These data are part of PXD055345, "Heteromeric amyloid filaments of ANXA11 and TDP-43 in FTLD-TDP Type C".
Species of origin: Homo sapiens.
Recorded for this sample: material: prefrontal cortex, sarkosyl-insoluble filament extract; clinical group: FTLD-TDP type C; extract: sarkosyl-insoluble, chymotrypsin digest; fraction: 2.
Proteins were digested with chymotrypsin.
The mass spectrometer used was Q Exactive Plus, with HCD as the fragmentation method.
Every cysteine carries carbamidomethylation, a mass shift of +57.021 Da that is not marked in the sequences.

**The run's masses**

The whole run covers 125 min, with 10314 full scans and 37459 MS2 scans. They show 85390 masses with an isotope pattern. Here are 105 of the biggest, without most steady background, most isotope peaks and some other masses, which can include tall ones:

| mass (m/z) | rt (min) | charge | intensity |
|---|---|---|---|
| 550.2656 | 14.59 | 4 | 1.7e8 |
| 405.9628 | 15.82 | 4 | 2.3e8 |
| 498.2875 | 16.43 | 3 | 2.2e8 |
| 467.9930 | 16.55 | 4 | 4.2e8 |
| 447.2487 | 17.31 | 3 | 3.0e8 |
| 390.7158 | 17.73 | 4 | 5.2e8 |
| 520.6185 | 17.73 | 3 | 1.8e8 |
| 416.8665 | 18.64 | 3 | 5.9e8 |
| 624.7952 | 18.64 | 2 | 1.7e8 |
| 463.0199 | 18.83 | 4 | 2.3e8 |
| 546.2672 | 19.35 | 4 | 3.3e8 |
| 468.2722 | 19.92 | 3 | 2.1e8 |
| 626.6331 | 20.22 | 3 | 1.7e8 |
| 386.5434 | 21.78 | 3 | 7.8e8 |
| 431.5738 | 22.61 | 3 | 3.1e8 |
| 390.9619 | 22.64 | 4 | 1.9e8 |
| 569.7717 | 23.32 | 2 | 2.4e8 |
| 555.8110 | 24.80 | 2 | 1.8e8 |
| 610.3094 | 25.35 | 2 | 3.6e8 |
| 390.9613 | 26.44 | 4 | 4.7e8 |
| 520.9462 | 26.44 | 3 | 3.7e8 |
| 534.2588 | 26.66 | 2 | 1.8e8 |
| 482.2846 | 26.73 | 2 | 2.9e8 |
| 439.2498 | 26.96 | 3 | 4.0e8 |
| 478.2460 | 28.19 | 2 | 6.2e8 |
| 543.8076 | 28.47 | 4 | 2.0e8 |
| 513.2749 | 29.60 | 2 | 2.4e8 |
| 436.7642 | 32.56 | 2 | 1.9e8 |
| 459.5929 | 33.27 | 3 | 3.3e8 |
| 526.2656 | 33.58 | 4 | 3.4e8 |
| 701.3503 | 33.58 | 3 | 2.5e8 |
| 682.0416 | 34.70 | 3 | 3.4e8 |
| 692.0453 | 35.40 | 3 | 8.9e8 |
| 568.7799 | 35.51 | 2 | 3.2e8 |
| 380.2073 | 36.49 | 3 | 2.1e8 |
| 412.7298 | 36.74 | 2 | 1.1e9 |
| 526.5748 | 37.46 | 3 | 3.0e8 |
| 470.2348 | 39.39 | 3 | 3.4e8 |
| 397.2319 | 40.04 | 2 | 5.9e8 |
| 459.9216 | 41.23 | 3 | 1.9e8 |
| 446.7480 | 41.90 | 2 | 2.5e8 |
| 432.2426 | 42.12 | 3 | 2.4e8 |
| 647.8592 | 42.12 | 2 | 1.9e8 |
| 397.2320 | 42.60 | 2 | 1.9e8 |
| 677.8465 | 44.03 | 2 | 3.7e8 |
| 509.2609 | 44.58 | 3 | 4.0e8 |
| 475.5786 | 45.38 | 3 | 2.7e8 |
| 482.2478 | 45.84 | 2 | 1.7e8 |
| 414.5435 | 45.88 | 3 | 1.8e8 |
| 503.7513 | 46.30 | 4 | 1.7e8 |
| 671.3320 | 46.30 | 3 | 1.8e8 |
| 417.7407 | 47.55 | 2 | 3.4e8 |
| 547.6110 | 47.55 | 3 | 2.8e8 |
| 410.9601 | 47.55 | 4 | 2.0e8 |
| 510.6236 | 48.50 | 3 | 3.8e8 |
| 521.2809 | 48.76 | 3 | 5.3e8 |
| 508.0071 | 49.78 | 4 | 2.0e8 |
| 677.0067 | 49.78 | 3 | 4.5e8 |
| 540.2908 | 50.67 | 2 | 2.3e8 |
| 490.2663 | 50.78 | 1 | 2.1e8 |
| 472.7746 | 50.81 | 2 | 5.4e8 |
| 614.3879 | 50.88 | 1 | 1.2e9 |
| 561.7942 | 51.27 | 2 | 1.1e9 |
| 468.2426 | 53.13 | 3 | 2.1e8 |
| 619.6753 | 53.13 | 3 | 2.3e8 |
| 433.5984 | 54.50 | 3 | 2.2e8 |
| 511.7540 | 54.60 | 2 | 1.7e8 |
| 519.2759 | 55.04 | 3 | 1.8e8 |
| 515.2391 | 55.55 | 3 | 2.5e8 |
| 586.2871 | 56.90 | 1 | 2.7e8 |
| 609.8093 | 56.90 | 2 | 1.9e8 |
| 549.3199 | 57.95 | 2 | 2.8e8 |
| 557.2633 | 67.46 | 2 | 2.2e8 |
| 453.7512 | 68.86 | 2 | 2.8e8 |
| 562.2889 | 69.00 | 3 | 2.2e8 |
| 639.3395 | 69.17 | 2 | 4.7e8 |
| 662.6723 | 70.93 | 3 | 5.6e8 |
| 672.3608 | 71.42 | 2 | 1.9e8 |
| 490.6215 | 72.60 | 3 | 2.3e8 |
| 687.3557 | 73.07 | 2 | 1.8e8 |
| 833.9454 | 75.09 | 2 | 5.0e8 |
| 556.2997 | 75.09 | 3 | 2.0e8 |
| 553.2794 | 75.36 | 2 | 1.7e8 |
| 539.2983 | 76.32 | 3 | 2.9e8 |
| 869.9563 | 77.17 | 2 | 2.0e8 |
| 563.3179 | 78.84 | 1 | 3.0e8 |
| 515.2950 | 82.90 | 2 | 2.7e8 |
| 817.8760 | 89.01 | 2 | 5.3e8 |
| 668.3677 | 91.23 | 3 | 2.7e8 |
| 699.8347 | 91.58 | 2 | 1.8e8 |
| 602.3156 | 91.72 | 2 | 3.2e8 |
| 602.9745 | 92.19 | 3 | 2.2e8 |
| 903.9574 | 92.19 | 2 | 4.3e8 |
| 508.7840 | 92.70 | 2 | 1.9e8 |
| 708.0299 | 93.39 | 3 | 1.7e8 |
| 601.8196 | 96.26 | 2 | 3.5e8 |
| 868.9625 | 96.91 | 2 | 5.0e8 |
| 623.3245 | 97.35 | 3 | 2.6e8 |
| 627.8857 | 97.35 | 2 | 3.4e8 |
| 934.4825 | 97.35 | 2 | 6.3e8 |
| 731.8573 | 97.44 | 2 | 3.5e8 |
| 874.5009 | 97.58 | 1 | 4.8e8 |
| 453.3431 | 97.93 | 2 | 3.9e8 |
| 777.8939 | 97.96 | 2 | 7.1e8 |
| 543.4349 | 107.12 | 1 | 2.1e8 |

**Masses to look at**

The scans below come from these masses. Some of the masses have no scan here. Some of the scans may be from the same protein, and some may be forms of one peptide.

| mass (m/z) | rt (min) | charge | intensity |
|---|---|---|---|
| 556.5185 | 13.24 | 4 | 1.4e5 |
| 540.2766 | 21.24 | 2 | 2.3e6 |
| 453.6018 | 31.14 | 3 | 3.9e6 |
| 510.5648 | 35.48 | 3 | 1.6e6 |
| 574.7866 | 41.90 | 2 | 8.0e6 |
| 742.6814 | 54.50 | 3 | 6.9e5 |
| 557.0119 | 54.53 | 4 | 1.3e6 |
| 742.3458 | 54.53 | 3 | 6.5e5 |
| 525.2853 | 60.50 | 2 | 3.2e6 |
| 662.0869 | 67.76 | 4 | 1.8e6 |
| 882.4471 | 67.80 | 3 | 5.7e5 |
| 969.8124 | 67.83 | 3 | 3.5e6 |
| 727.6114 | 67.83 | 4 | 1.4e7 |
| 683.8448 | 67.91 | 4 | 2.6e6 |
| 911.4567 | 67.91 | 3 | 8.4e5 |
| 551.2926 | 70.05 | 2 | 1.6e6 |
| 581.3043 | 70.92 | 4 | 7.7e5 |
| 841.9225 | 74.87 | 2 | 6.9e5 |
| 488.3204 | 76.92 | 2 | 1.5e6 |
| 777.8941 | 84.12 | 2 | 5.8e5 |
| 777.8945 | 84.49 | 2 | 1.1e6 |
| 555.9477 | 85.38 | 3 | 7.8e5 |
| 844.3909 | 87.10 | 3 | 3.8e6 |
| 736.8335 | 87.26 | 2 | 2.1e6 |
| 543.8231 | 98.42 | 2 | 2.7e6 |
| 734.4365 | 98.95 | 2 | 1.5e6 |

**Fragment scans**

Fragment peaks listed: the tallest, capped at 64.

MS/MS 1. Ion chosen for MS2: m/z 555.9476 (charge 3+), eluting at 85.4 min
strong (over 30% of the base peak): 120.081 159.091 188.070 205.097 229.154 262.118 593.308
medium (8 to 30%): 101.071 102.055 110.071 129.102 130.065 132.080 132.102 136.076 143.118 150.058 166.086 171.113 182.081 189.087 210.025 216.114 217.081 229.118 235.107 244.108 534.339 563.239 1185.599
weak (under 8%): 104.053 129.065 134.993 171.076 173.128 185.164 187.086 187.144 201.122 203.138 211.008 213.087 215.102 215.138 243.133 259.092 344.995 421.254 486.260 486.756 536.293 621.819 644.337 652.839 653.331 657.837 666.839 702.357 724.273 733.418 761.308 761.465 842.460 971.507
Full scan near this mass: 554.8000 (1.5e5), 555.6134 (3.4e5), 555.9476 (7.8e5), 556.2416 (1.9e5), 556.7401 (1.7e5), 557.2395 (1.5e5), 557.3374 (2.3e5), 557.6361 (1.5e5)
Assignment: IKRSEVEEVDFAGW at M+1
Confidence: 90%
Peak identities:
- 102.055: E immonium
- 120.081: F immonium
- 159.091: W immonium
- 187.086: y1-H2O
- 205.097: y1
- 244.108: y2-H2O
- 262.118: y2
- 486.260: b8^2
- 593.308: b10^2
- 657.837: b11-H2O^2
- 666.839: b11^2
- 702.357: b12^2
- 842.460: b7
- 971.507: b8
- 1185.599: b10

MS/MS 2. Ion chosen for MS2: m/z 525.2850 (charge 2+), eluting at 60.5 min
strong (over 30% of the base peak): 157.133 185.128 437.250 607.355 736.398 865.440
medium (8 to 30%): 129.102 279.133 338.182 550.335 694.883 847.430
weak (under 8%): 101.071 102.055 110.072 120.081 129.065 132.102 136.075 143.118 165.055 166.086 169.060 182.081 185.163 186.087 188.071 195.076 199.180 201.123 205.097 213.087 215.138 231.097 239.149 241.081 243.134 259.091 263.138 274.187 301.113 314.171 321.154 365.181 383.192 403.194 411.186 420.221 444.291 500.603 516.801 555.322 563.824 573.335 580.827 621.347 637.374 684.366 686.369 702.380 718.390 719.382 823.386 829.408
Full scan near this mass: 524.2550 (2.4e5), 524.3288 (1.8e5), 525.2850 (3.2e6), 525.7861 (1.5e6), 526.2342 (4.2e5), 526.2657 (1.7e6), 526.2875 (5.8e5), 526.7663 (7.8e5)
Assignment: ALEEGIVRY
Confidence: 99%
Peak identities:
- 102.055: E immonium
- 136.075: Y immonium
- 157.133: a2
- 182.081: y1
- 185.128: b2
- 215.138: internal LE-CO
- 231.097: internal EE-CO
- 241.081: internal EE-H2O
- 243.134: internal LE
- 259.091: internal EE
- 314.171: b3
- 321.154: y2-NH3
- 338.182: y2
- 420.221: y3-NH3
- 437.250: y3
- 550.335: y4
- 607.355: y5
- 718.390: y6-H2O
- 736.398: y6
- 847.430: y7-H2O
- 865.440: y7

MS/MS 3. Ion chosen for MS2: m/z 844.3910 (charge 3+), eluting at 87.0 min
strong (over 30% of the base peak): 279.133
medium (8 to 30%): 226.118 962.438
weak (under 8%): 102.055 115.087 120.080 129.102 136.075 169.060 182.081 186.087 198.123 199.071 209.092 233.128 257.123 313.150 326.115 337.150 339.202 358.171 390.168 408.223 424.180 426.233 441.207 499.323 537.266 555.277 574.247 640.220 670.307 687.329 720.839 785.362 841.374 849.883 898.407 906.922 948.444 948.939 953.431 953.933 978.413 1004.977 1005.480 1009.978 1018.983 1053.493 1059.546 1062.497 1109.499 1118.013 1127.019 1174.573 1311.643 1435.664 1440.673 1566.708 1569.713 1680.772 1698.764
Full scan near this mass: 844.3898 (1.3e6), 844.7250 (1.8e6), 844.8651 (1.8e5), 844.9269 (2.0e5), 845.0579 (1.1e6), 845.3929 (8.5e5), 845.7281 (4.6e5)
Assignment: ANATTDLMKLDHEEEPQLSEPY
Confidence: 99%
Peak identities:
- 102.055: E immonium
- 136.075: Y immonium
- 169.060: b2-NH3
- 182.081: y1
- 186.087: b2
- 198.123: internal PQ-CO
- 226.118: internal PQ
- 257.123: b3
- 279.133: y2
- 339.202: internal PQL
- 358.171: b4
- 390.168: y3-H2O
- 426.233: internal PQLS
- 441.207: b5-H2O
- 555.277: internal PQLSE
- 574.247: b6
- 670.307: b7-NH3
- 687.329: b7
- 720.839: b13^2
- 785.362: b14^2
- 841.374: b15-NH3^2
- 849.883: b15^2
- 898.407: b16^2
- 953.431: b17-H2O^2
- 953.933: b17-NH3^2
- 962.438: y8
- 1009.978: b18-H2O^2
- 1018.983: b18^2
- 1053.493: b19-H2O^2
- 1059.546: b10
- 1062.497: b19^2
- 1118.013: b20-H2O^2
- 1127.019: b20^2
- 1174.573: b11
- 1311.643: b12
- 1440.673: b13
- 1569.713: b14
- 1698.764: b15

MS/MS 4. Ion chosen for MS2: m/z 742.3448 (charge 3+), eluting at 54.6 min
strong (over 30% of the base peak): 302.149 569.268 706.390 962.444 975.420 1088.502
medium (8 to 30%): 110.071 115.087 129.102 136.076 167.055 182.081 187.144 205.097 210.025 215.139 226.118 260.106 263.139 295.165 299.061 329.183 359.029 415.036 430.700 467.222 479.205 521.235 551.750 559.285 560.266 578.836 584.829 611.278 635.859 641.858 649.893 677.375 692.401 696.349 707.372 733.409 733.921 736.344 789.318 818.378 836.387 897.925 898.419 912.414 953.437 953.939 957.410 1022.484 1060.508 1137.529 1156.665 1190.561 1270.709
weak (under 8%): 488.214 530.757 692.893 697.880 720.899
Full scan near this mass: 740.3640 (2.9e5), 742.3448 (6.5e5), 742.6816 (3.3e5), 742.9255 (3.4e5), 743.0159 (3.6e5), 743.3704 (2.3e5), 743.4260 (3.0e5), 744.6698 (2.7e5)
Assignment: VCEERDVSLPQSEHKEPW
Confidence: 99%
Peak identities:
- 110.071: H immonium
- 205.097: y1
- 226.118: internal PQ
- 260.106: b2
- 302.149: y2
- 479.205: b8-H2O^2
- 488.214: b8^2
- 559.285: y4
- 560.266: y9-H2O^2
- 569.268: y9^2
- 696.349: y5
- 736.344: precursor-H2O^3
- 789.318: b6
- 897.925: b15^2
- 898.419: b15^2 M+1
- 912.414: y7
- 953.437: b16-H2O^2
- 953.939: b16-NH3^2
- 957.410: b8-H2O
- 962.444: b16^2
- 975.420: b8
- 1060.508: a9
- 1088.502: b9
- 1137.529: y9

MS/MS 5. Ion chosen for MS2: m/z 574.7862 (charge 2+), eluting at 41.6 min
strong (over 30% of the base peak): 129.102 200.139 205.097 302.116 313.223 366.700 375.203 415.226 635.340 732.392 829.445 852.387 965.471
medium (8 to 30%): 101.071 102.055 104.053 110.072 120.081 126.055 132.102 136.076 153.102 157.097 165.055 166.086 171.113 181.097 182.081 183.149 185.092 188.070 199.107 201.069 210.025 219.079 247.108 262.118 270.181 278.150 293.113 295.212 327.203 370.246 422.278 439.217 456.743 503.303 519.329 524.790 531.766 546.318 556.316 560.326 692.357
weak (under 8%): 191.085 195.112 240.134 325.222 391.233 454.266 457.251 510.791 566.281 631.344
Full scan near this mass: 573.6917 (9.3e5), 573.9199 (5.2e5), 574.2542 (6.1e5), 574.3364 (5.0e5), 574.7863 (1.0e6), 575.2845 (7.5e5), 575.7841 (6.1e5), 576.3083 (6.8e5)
Assignment: MSTPPPVKEY
Confidence: 99%
Peak identities:
- 102.055: E immonium
- 104.053: M immonium
- 136.076: Y immonium
- 182.081: y1
- 191.085: a2
- 201.069: b2-H2O
- 219.079: b2
- 293.113: y2-H2O
- 302.116: b3-H2O
- 325.222: internal PVK
- 366.700: y6^2
- 391.233: internal PPPV
- 415.226: y7^2
- 422.278: internal PPVK
- 439.217: y3
- 454.266: internal PVKE
- 456.743: y8-H2O^2
- 519.329: internal PPPVK
- 635.340: y5
- 732.392: y6
- 829.445: y7

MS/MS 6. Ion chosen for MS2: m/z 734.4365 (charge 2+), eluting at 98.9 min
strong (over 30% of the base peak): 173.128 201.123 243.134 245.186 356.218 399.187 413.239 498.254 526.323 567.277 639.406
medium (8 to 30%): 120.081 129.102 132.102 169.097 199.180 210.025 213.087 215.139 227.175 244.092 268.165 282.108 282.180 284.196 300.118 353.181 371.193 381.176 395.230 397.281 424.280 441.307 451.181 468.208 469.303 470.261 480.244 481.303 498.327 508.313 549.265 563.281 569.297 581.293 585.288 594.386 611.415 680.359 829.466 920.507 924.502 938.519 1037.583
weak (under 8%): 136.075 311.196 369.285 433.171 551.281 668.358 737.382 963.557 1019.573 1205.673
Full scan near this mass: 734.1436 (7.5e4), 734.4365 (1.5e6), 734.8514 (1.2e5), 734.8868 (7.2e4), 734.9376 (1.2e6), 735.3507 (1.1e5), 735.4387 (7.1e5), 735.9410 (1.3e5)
Assignment: LELIGLPDSVVSIL
Confidence: 99%
Peak identities:
- 132.102: y1
- 215.139: a2
- 227.175: y2-H2O
- 243.134: b2
- 245.186: y2
- 268.165: internal GLP
- 282.108: internal PDS-H2O
- 284.196: internal LIG
- 300.118: internal PDS
- 356.218: b3
- 397.281: internal LIGL
- 399.187: internal PDSV
- 413.239: internal ELIG
- 441.307: a4
- 469.303: b4
- 498.254: internal PDSVV
- 498.327: a5
- 508.313: b5-H2O
- 526.323: b5
- 585.288: internal PDSVVS
- 611.415: a6
- 639.406: b6
- 829.466: y8
- 920.507: b9-H2O
- 938.519: b9
- 1019.573: b10-H2O
- 1037.583: b10
- 1205.673: b12-H2O

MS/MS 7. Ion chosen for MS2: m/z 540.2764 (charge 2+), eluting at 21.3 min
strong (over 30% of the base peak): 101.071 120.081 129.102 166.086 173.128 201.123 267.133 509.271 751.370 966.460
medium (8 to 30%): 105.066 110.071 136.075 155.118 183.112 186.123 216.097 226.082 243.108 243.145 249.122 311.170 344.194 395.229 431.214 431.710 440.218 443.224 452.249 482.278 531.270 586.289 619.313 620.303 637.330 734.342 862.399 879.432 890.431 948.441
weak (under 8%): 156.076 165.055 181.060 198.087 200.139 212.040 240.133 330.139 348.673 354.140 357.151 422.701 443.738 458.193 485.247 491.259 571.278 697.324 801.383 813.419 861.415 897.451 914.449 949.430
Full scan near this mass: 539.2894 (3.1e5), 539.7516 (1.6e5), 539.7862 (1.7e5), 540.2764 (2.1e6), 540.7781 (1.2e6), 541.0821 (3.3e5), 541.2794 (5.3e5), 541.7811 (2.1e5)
Assignment: LSQNQGGKTF
Confidence: 99%
Peak identities:
- 101.071: Q immonium
- 120.081: F immonium
- 166.086: y1
- 173.128: a2
- 183.112: b2-H2O
- 186.123: internal GK
- 198.087: internal SQ-H2O
- 201.123: b2
- 216.097: internal SQ
- 243.108: internal QN
- 243.145: internal GGK
- 249.122: y2-H2O
- 267.133: y2
- 311.170: b3-H2O
- 330.139: internal SQN
- 344.194: internal GGKT
- 357.151: internal NQGG
- 395.229: y3
- 431.214: y8-H2O^2
- 431.710: y8-NH3^2
- 440.218: y8^2
- 443.224: b4
- 452.249: y4
- 491.259: y5-H2O
- 509.271: y5
- 531.270: precursor-H2O^2
- 571.278: b5
- 619.313: y6-H2O
- 620.303: y6-NH3
- 637.330: y6
- 734.342: y7-NH3
- 751.370: y7
- 813.419: b8
- 861.415: y8-H2O
- 862.399: y8-NH3
- 879.432: y8
- 949.430: y9-NH3
- 966.460: y9

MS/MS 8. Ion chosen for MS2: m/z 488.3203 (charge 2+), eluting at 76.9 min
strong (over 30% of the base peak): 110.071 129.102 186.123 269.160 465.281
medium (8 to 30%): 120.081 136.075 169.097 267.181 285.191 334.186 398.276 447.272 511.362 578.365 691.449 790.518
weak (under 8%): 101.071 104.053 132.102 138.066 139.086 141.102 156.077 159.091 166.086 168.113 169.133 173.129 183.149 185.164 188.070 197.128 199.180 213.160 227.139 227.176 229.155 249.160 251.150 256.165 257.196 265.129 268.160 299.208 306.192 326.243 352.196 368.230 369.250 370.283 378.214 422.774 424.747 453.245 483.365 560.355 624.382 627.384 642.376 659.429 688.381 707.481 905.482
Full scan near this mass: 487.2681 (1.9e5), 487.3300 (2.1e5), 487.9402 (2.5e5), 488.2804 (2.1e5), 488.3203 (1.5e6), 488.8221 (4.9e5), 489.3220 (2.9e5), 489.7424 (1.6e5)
Assignment: GKVLIPVHL
Confidence: 99%
Peak identities:
- 110.071: H immonium
- 132.102: y1
- 168.113: b2-H2O
- 169.097: b2-NH3
- 169.133: internal PV-CO
- 185.164: internal VL-CO
- 186.123: b2
- 197.128: internal PV
- 199.180: internal LI-CO
- 213.160: internal VL
- 227.176: internal LI
- 251.150: y2-H2O
- 257.196: a3
- 267.181: b3-H2O
- 269.160: y2
- 285.191: b3
- 326.243: internal VLI
- 334.186: internal PVH
- 368.230: y3
- 370.283: a4
- 398.276: b4
- 422.774: b8^2
- 447.272: y4-H2O
- 465.281: y4
- 483.365: a5
- 511.362: b5
- 578.365: y5
- 691.449: y6
- 707.481: b7
- 790.518: y7

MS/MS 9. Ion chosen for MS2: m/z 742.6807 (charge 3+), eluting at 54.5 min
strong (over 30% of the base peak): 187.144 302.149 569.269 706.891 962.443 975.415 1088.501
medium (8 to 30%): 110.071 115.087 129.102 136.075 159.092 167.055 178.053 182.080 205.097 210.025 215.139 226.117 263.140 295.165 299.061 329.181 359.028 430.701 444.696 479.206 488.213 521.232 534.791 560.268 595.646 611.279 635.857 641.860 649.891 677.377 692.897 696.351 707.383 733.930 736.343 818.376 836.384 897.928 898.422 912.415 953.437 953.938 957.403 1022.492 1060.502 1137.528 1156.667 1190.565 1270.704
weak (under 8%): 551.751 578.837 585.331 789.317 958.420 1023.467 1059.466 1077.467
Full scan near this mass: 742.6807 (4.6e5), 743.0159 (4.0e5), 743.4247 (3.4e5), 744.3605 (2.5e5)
Assignment: VCEERDVSLPQSEHKEPW at M+1
Confidence: 99%
Peak identities:
- 110.071: H immonium
- 159.092: W immonium
- 205.097: y1
- 226.117: internal PQ
- 302.149: y2
- 444.696: b7^2
- 479.206: b8-H2O^2
- 488.213: b8^2
- 560.268: y9-H2O^2
- 569.269: y9^2
- 696.351: y5
- 736.343: precursor-H2O^3
- 789.317: b6
- 897.928: b15^2
- 898.422: b15^2 M+1
- 912.415: y7
- 953.437: b16-H2O^2
- 953.938: b16-NH3^2
- 957.403: b8-H2O
- 962.443: b16^2
- 975.415: b8
- 1060.502: a9
- 1088.501: b9
- 1137.528: y9

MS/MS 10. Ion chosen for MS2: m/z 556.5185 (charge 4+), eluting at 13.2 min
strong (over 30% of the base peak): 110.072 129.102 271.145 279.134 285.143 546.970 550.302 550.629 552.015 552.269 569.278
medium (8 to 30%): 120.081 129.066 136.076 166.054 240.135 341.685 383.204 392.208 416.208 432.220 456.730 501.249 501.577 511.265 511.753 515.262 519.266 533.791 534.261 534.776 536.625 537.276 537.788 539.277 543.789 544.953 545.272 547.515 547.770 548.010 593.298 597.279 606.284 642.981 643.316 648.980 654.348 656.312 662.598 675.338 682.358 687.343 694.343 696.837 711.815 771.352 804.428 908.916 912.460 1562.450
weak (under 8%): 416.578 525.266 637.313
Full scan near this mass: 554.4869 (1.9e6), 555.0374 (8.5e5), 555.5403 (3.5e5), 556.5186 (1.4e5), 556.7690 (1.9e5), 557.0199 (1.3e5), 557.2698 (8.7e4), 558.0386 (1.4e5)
Assignment: SRSTHLTEHQNTHTGEKPY
Confidence: 99%
Peak identities:
- 110.072: H immonium
- 136.076: Y immonium
- 279.134: y2
- 285.143: b5^2
- 341.685: b6^2
- 383.204: b7-H2O^2
- 392.208: b7^2
- 416.208: y7^2
- 432.220: b4
- 456.730: b8^2
- 525.266: b9^2
- 552.015: precursor-H2O^4
- 552.269: y14^3
- 569.278: b5
- 593.298: y5
- 606.284: b16^3
- 637.313: b11-H2O^2
- 648.980: b17^3
- 656.312: y11^2
- 682.358: b6
- 694.343: y6
- 696.837: b12^2
- 711.815: y12-H2O^2
- 771.352: y13^2
- 908.916: b16^2
- 912.460: b8

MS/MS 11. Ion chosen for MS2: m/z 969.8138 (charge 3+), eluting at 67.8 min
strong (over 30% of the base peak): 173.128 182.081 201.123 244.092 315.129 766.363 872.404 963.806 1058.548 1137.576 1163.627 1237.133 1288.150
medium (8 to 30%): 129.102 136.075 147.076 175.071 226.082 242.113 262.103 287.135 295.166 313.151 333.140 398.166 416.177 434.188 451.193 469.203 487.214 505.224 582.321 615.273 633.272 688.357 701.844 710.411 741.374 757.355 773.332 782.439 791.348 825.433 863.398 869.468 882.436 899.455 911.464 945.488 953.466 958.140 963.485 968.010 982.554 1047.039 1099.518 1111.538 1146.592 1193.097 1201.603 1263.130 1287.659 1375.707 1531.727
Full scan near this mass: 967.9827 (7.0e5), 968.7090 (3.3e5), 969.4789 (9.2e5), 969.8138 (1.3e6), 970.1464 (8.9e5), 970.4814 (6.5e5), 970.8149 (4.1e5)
Assignment: SSSATAQGTPEKKEEPDPLQDKSISLY at M+1
Confidence: 99%
Peak identities:
- 136.075: Y immonium
- 147.076: a2
- 173.128: internal SI-CO
- 175.071: b2
- 182.081: y1
- 201.123: internal SI
- 244.092: b3-H2O
- 262.103: b3
- 287.135: internal QGT
- 295.166: y2
- 315.129: b4-H2O
- 333.140: b4
- 416.177: b5-H2O
- 434.188: b5
- 487.214: b6-H2O
- 505.224: b6
- 582.321: y5
- 615.273: b7-H2O
- 688.357: y12^2
- 701.844: b14^2
- 710.411: y6
- 741.374: internal PEKKEE
- 757.355: b15-H2O^2
- 766.363: b15^2
- 773.332: b9-H2O
- 791.348: b9
- 825.433: y7
- 863.398: b17-H2O^2
- 872.404: b17^2
- 945.488: y16^2
- 963.485: precursor-H2O^3
- 963.806: precursor-NH3^3
- 1058.548: y18^2
- 1137.576: y20^2
- 1146.592: y10-NH3
- 1163.627: y10
- 1193.097: y21-NH3^2
- 1201.603: y21^2
- 1237.133: y22^2
- 1263.130: b24^2
- 1287.659: y23^2
- 1375.707: y12
- 1531.727: b15

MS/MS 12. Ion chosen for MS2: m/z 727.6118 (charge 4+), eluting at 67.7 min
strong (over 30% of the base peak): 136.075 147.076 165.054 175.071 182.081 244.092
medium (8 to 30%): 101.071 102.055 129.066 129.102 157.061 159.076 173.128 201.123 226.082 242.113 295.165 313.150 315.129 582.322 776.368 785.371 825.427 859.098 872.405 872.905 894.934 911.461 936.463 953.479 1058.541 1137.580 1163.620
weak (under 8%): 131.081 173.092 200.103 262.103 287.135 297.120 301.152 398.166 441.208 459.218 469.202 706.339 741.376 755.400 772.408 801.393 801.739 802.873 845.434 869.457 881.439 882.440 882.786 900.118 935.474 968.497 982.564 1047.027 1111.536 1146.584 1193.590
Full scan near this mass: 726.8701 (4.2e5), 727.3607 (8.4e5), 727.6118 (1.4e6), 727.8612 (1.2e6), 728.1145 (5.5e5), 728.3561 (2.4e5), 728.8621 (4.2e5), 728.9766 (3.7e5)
Assignment: SSSATAQGTPEKKEEPDPLQDKSISLY at M+1
Confidence: 90%
Peak identities:
- 101.071: Q immonium
- 102.055: E immonium
- 131.081: internal SA-CO
- 136.075: Y immonium
- 147.076: a2
- 157.061: b2-H2O
- 159.076: internal SA
- 173.092: internal AT
- 173.128: internal SI-CO
- 175.071: b2
- 182.081: y1
- 200.103: internal AQ
- 201.123: internal SI
- 244.092: b3-H2O
- 262.103: b3
- 287.135: internal QGT
- 295.165: y2
- 301.152: internal TAQ
- 315.129: b4-H2O
- 459.218: internal QDKS
- 582.322: y5
- 741.376: internal PEKKEE
- 801.393: y21^3
- 825.427: y7
- 872.405: b17^2
- 872.905: b17^2 M+1
- 881.439: y15^2
- 882.440: y24^3
- 911.461: y25^3
- 935.474: y8-H2O
- 936.463: y8-NH3
- 953.479: y8
- 1058.541: y18^2
- 1137.580: y20^2
- 1146.584: y10-NH3
- 1163.620: y10

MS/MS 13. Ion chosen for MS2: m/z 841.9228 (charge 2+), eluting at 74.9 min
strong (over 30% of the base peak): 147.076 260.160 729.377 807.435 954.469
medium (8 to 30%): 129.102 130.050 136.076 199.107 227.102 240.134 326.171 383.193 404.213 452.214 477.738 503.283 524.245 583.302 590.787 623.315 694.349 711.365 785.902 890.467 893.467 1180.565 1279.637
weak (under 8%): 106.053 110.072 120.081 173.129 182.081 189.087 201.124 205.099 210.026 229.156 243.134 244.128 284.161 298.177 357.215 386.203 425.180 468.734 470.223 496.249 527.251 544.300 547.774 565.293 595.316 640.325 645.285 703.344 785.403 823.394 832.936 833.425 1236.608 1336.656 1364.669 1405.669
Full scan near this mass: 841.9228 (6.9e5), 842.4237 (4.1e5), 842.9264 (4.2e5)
Assignment: TGEHVVALM(+15.99)PEVGSLQ
Confidence: 99%
Peak identities:
- 110.072: H immonium
- 130.050: y1-NH3
- 147.076: y1
- 173.129: internal SL-CO
- 199.107: internal PE-CO
- 201.124: internal SL
- 227.102: internal PE
- 243.134: y2-NH3
- 244.128: internal VGS
- 260.160: y2
- 326.171: internal PEV
- 357.215: internal VGSL
- 383.193: internal PEVG
- 386.203: y4-H2O
- 404.213: y4
- 425.180: b4
- 468.734: b9-H2O^2
- 470.223: internal PEVGS
- 477.738: b9^2
- 496.249: a5
- 503.283: y5
- 524.245: b5
- 590.787: b11^2
- 595.316: a6
- 623.315: b6
- 640.325: b12^2
- 694.349: b7
- 703.344: b14-H2O^2
- 711.365: y7-H2O
- 729.377: y7
- 807.435: b8
- 890.467: b9-CH4SO
- 954.469: b9
- 1180.565: b11
- 1279.637: b12
- 1336.656: b13
- 1405.669: b14-H2O

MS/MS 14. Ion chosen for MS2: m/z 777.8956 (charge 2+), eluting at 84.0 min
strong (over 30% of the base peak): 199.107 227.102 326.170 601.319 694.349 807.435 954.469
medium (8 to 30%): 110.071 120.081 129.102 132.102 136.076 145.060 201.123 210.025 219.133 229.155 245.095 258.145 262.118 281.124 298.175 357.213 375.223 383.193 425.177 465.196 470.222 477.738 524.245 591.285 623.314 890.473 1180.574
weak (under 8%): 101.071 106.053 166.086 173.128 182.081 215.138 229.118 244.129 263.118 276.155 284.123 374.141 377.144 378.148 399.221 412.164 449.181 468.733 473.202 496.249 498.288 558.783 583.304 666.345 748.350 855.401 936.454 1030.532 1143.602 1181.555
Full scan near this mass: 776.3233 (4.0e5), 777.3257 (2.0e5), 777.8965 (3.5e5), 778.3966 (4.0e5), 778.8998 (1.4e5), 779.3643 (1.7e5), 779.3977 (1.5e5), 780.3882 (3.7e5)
Against scan 13, this peptide measures about 128.05 Da lighter. Recurring here: scan 13's b4, b5, b6, b7, b8, b9, b9^2 and b11. Moved by the same mass: scan 13's y2 to 132.102 (y1 here), y4 to 276.155 (y3 here), y5 to 375.223 (y4 here), y7 to 601.319 (y6 here).
Assignment: TGEHVVALM(+15.99)PEVGSL
Confidence: 99%
Peak identities:
- 110.071: H immonium
- 132.102: y1
- 145.060: internal GS
- 199.107: internal PE-CO
- 201.123: y2-H2O
- 219.133: y2
- 227.102: internal PE
- 229.118: internal EV
- 244.129: internal VGS
- 245.095: internal M(+15.99)P
- 258.145: y3-H2O
- 276.155: y3
- 326.170: internal PEV
- 357.213: y4-H2O
- 375.223: y4
- 383.193: internal PEVG
- 425.177: b4
- 468.733: b9-H2O^2
- 470.222: internal PEVGS
- 473.202: internal M(+15.99)PEV
- 477.738: b9^2
- 496.249: a5
- 524.245: b5
- 583.304: y6-H2O
- 601.319: y6
- 623.314: b6
- 694.349: b7
- 748.350: y7
- 807.435: b8
- 890.473: b9-CH4SO
- 936.454: b9-H2O
- 954.469: b9
- 1180.574: b11

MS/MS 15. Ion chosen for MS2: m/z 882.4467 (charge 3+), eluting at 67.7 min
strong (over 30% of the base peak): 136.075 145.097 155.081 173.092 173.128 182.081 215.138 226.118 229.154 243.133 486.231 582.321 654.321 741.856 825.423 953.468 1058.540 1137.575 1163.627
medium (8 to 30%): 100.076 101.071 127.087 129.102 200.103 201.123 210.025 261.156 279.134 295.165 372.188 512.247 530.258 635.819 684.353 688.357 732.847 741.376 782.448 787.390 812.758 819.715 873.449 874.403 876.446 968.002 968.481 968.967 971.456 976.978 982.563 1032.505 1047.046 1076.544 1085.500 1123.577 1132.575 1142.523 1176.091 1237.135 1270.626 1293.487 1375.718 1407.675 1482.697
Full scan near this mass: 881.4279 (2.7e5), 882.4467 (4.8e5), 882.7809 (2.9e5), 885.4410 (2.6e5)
Assignment: ATAQGTPEKKEEPDPLQDKSISLY
Confidence: 99%
Peak identities:
- 101.071: Q immonium
- 136.075: Y immonium
- 145.097: a2
- 155.081: b2-H2O
- 173.092: b2
- 173.128: internal SI-CO
- 182.081: y1
- 200.103: internal AQ
- 201.123: internal SI
- 226.118: b3-H2O
- 295.165: y2
- 372.188: b4
- 512.247: b6-H2O
- 530.258: b6
- 582.321: y5
- 635.819: b12^2
- 684.353: b13^2
- 688.357: y12^2
- 732.847: b14-H2O^2
- 741.376: internal PEKKEE
- 741.856: b14^2
- 825.423: y7
- 876.446: precursor-H2O^3
- 968.481: b18^2
- 1032.505: b19^2
- 1058.540: y18^2
- 1123.577: b11-H2O
- 1132.575: b21^2
- 1137.575: y20^2
- 1163.627: y10
- 1176.091: b22^2
- 1237.135: y22^2
- 1270.626: b12
- 1375.718: y12
- 1482.697: b14

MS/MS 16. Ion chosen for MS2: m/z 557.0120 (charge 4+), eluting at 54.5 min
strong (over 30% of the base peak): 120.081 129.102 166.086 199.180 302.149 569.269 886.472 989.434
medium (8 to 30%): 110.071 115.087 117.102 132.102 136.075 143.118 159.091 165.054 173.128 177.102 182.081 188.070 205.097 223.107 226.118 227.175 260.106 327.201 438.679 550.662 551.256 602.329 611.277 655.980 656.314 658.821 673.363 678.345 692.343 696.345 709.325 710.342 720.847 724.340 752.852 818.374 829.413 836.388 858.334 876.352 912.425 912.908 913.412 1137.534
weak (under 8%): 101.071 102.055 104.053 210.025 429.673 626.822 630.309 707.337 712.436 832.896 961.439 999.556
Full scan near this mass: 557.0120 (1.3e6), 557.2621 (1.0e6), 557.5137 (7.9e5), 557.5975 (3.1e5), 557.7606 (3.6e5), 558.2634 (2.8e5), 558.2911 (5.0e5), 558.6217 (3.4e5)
The same neutral mass as scan 4, in a different charge state and at about the same time. Recurring here: that scan's b2, y1, y2, y5, y7, y9 and y9^2.
Assignment: VCEERDVSLPQSEHKEPW
Confidence: 75%
Runners-up: VCEERDSVLPQSEHKEPW, 15%
The order of two neighbouring residues is in doubt.
Peak identities, taking the likeliest candidate:
- 101.071: Q immonium
- 102.055: E immonium
- 110.071: H immonium
- 159.091: W immonium
- 205.097: y1
- 260.106: b2
- 302.149: y2
- 569.269: y9^2
- 655.980: y16^3
- 656.314: y16^3 M+1
- 696.345: y5
- 709.325: y17^3
- 710.342: y12-NH3^2
- 912.425: y7
- 1137.534: y9
Likely also present: IIGGVAARDQL, 2+, precursor 556.82. Ions: y1 132.102, b2 227.175, y5 602.329, y6 673.363, y9 886.472, y10 999.556

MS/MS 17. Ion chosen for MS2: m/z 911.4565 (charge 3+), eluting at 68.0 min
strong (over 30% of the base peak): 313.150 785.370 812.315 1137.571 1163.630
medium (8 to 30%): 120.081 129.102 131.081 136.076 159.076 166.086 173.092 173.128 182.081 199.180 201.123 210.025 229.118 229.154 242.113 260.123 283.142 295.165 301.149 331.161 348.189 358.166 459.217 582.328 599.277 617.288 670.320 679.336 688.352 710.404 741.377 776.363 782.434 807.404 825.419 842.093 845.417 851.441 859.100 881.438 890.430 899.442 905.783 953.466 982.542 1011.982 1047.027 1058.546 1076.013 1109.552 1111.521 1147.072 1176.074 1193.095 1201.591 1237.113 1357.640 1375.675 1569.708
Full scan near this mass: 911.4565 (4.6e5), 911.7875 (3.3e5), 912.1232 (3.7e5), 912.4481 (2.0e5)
Against scan 15, the neutral mass is about 87.03 Da heavier. Shared peaks include that scan's y1, y2, y7, y10, y12^2, y18^2, y20^2 and y22^2. Shifted by that mass, divided by the ion's charge: that scan's b2 to 260.123 (b3 here), b4 to 459.217 (b5 here), b6 to 617.288 (b7 here), b12 to 1357.640 (b13 here), b12^2 to 679.336 (b13^2 here).
Assignment: SATAQGTPEKKEEPDPLQDKSISLY
Confidence: 99%
Peak identities:
- 131.081: a2
- 136.076: Y immonium
- 159.076: b2
- 173.092: internal AT
- 173.128: internal SI-CO
- 182.081: y1
- 201.123: internal SI
- 242.113: b3-H2O
- 260.123: b3
- 295.165: y2
- 301.149: internal TAQ
- 313.150: b4-H2O
- 331.161: b4
- 459.217: b5
- 582.328: y10^2
- 599.277: b7-H2O
- 617.288: b7
- 670.320: b13-H2O^2
- 679.336: b13^2
- 688.352: y12^2
- 710.404: y6
- 741.377: internal PEKKEE
- 776.363: b15-H2O^2
- 785.370: b15^2
- 807.404: y7-H2O
- 825.419: y7
- 881.438: y15^2
- 890.430: b17^2
- 905.783: precursor-NH3^3
- 953.466: b10-H2O
- 1011.982: b19^2
- 1058.546: y18^2
- 1076.013: b20^2
- 1137.571: y20^2
- 1163.630: y10
- 1176.074: b22^2
- 1193.095: y21-NH3^2
- 1201.591: y21^2
- 1237.113: y22^2
- 1357.640: b13
- 1375.675: y12
- 1569.708: b15

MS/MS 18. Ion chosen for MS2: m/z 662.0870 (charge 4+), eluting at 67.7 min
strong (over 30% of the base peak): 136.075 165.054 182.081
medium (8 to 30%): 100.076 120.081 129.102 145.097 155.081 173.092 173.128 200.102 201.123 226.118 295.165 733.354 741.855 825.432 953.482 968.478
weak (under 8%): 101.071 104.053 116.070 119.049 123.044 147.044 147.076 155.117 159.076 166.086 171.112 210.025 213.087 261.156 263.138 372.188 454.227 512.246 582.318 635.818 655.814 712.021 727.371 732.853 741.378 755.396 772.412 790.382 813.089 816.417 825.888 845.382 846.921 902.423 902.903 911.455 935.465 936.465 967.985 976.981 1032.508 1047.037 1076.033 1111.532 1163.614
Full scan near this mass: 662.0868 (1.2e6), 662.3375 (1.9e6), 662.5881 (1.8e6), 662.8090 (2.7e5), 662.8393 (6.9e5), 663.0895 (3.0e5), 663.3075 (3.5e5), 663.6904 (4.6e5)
Same neutral mass as scan 15, at another charge and at about the same time. The peaks in common include that scan's b14^2, b18^2, b19^2, y1, y2, y5, y7 and y10.
Assignment: ATAQGTPEKKEEPDPLQDKSISLY
Confidence: 99%
Peak identities:
- 101.071: Q immonium
- 136.075: Y immonium
- 145.097: a2
- 155.081: b2-H2O
- 159.076: internal GT
- 173.092: b2
- 173.128: internal SI-CO
- 182.081: y1
- 200.102: internal AQ
- 201.123: internal SI
- 213.087: internal PD
- 226.118: b3-H2O
- 295.165: y2
- 372.188: b4
- 454.227: internal DPLQ
- 512.246: b6-H2O
- 582.318: y5
- 635.818: b12^2
- 732.853: b14-H2O^2
- 733.354: b14-NH3^2
- 741.378: internal PEKKEE
- 741.855: b14^2
- 755.396: b21^3
- 790.382: b15^2
- 825.432: y7
- 846.921: b16^2
- 936.465: y8-NH3
- 953.482: y8
- 968.478: b18^2
- 1032.508: b19^2
- 1076.033: b20^2
- 1163.614: y10

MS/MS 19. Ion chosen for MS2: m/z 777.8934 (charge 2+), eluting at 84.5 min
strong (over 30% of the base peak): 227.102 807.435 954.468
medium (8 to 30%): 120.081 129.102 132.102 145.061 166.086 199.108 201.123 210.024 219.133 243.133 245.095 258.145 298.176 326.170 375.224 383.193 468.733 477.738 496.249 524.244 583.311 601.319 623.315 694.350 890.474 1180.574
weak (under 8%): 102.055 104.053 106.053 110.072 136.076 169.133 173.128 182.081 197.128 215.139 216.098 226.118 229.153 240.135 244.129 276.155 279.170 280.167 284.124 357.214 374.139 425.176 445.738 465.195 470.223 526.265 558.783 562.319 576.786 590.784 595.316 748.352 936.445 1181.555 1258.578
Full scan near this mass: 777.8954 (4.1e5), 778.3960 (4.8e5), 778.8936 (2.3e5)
The same precursor as scan 14. The peaks in common include that scan's b9^2, b11, y1, y2, y3, y4, y6 and y7.
Assignment: TGEHVVALM(+15.99)PEVGSL
Confidence: 99%
Peak identities:
- 102.055: E immonium
- 104.053: M immonium
- 110.072: H immonium
- 132.102: y1
- 145.061: internal GS
- 199.108: internal PE-CO
- 201.123: y2-H2O
- 219.133: y2
- 226.118: internal VGS-H2O
- 227.102: internal PE
- 244.129: internal VGS
- 245.095: internal M(+15.99)P
- 258.145: y3-H2O
- 276.155: y3
- 326.170: internal PEV
- 357.214: y4-H2O
- 374.139: internal M(+15.99)PE
- 375.224: y4
- 383.193: internal PEVG
- 425.176: b4
- 468.733: b9-H2O^2
- 470.223: internal PEVGS
- 477.738: b9^2
- 496.249: a5
- 524.244: b5
- 526.265: b10^2
- 583.311: y6-H2O
- 590.784: b11^2
- 595.316: a6
- 601.319: y6
- 623.315: b6
- 694.350: b7
- 748.352: y7
- 807.435: b8
- 890.474: b9-CH4SO
- 954.468: b9
- 1180.574: b11

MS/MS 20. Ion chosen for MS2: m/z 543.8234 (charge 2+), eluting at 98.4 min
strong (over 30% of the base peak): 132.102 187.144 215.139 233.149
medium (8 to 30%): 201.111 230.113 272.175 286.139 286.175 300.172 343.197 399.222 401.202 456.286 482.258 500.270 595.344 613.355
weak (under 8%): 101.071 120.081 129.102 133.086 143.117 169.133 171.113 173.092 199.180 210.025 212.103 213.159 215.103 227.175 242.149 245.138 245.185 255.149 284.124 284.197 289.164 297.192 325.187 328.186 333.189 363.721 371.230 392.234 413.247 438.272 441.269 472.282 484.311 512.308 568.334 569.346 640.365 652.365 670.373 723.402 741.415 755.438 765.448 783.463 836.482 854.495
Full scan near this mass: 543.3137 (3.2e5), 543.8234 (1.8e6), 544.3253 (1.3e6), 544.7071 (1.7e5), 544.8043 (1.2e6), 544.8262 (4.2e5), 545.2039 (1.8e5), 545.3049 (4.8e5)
Assignment: TLADVLLGATL
Confidence: 99%
Peak identities:
- 132.102: y1
- 143.117: internal LG-CO
- 171.113: internal LG
- 173.092: internal AT
- 187.144: a2
- 199.180: internal LL-CO
- 212.103: internal GAT-H2O
- 213.159: internal VL
- 215.103: internal DV
- 215.139: b2
- 227.175: internal LL
- 230.113: internal GAT
- 233.149: y2
- 242.149: internal LGA
- 284.197: internal LLG
- 286.139: internal ADV
- 286.175: b3
- 328.186: internal DVL
- 343.197: y4-H2O
- 399.222: internal LADV
- 401.202: b4
- 441.269: internal DVLL
- 482.258: b5-H2O
- 500.270: b5
- 595.344: b6-H2O
- 613.355: b6
- 765.448: b8-H2O
- 783.463: b8
- 836.482: b9-H2O
- 854.495: b9

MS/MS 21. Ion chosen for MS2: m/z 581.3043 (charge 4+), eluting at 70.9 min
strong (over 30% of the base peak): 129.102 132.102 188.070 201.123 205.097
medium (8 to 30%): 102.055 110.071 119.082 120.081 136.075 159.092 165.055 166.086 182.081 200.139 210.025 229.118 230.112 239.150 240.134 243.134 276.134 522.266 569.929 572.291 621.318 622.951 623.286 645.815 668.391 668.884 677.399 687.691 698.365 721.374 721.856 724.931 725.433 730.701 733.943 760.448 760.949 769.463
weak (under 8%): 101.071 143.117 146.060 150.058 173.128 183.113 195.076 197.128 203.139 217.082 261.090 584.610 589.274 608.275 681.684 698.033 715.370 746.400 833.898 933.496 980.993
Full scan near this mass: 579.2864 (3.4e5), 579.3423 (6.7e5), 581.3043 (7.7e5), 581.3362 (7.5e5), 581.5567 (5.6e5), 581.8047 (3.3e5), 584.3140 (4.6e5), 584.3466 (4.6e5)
Assignment: TQKAKVGELKDDDFERISEL at M+1
Confidence: 60%
Runners-up: another sequence or form, 40%
Peak identities:
- 101.071: Q immonium
- 102.055: E immonium
- 120.081: F immonium
- 132.102: y1
- 230.112: b2
- 243.134: y2-H2O
- 687.691: b18^3
- 698.033: y18^3
- 698.365: y18^3 M+1
- 730.701: b19^3
- 746.400: y6

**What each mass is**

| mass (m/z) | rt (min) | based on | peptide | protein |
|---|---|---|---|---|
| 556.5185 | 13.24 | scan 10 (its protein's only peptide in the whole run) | SRSTHLTEHQNTHTGEKPY | ZNF184 (rests on one peptide) |
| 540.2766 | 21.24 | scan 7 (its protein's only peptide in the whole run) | LSQNQGGKTF | GSTP1 (rests on one peptide) |
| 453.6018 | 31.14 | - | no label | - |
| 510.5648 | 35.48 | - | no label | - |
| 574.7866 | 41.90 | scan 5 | MSTPPPVKEY | FAM210A |
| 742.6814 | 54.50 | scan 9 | VCEERDVSLPQSEHKEPW at M+1 | GDAP1L1 |
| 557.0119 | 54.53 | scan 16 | VCEERDVSLPQSEHKEPW (uncertain) | GDAP1L1, if the peptide is right |
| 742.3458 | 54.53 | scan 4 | VCEERDVSLPQSEHKEPW | GDAP1L1 |
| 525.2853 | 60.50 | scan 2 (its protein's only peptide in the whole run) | ALEEGIVRY | MRPL27 (rests on one peptide) |
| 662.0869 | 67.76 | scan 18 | ATAQGTPEKKEEPDPLQDKSISLY | FAM210A |
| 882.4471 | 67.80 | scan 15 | ATAQGTPEKKEEPDPLQDKSISLY | FAM210A |
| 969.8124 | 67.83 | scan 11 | SSSATAQGTPEKKEEPDPLQDKSISLY at M+1 | FAM210A |
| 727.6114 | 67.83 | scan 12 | SSSATAQGTPEKKEEPDPLQDKSISLY at M+1 | FAM210A |
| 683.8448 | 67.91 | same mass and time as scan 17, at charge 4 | SATAQGTPEKKEEPDPLQDKSISLY | FAM210A |
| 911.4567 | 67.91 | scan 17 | SATAQGTPEKKEEPDPLQDKSISLY | FAM210A |
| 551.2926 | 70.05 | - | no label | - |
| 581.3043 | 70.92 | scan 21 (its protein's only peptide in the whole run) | TQKAKVGELKDDDFERISEL at M+1 (uncertain) | MAP2K2, if the peptide is right (rests on one peptide) |
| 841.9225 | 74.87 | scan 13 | TGEHVVALM(+15.99)PEVGSLQ | GDAP1L1 |
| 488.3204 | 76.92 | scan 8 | GKVLIPVHL | FAM210A |
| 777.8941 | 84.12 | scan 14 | TGEHVVALM(+15.99)PEVGSL | GDAP1L1 |
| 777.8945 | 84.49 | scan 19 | TGEHVVALM(+15.99)PEVGSL | GDAP1L1 |
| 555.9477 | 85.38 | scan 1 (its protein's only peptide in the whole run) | IKRSEVEEVDFAGW at M+1 | MAP2K2 (rests on one peptide) |
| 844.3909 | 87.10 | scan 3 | ANATTDLMKLDHEEEPQLSEPY | GDAP1L1 |
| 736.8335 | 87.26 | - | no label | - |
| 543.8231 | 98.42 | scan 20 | TLADVLLGATL | GDAP1L1 |
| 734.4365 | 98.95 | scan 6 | LELIGLPDSVVSIL | FAM210A |

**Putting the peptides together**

- Scans 3, 4, 9, 13, 14, 19 and 20: 5 peptides of Ganglioside-induced differentiation-associated protein 1-like 1 (GDAP1L1, Q96MZ0). These scans cover residues 71-88, 123-138, 186-207 and 267-277 of its 367 residues. Scan 16 may belong here too.
- Scans 5, 6, 8, 11, 12, 15, 17 and 18: 6 peptides of Protein FAM210A (FAM210A, Q96ND0). These scans cover residues 97-123, 134-142, 166-179 and 222-231 of its 272 residues.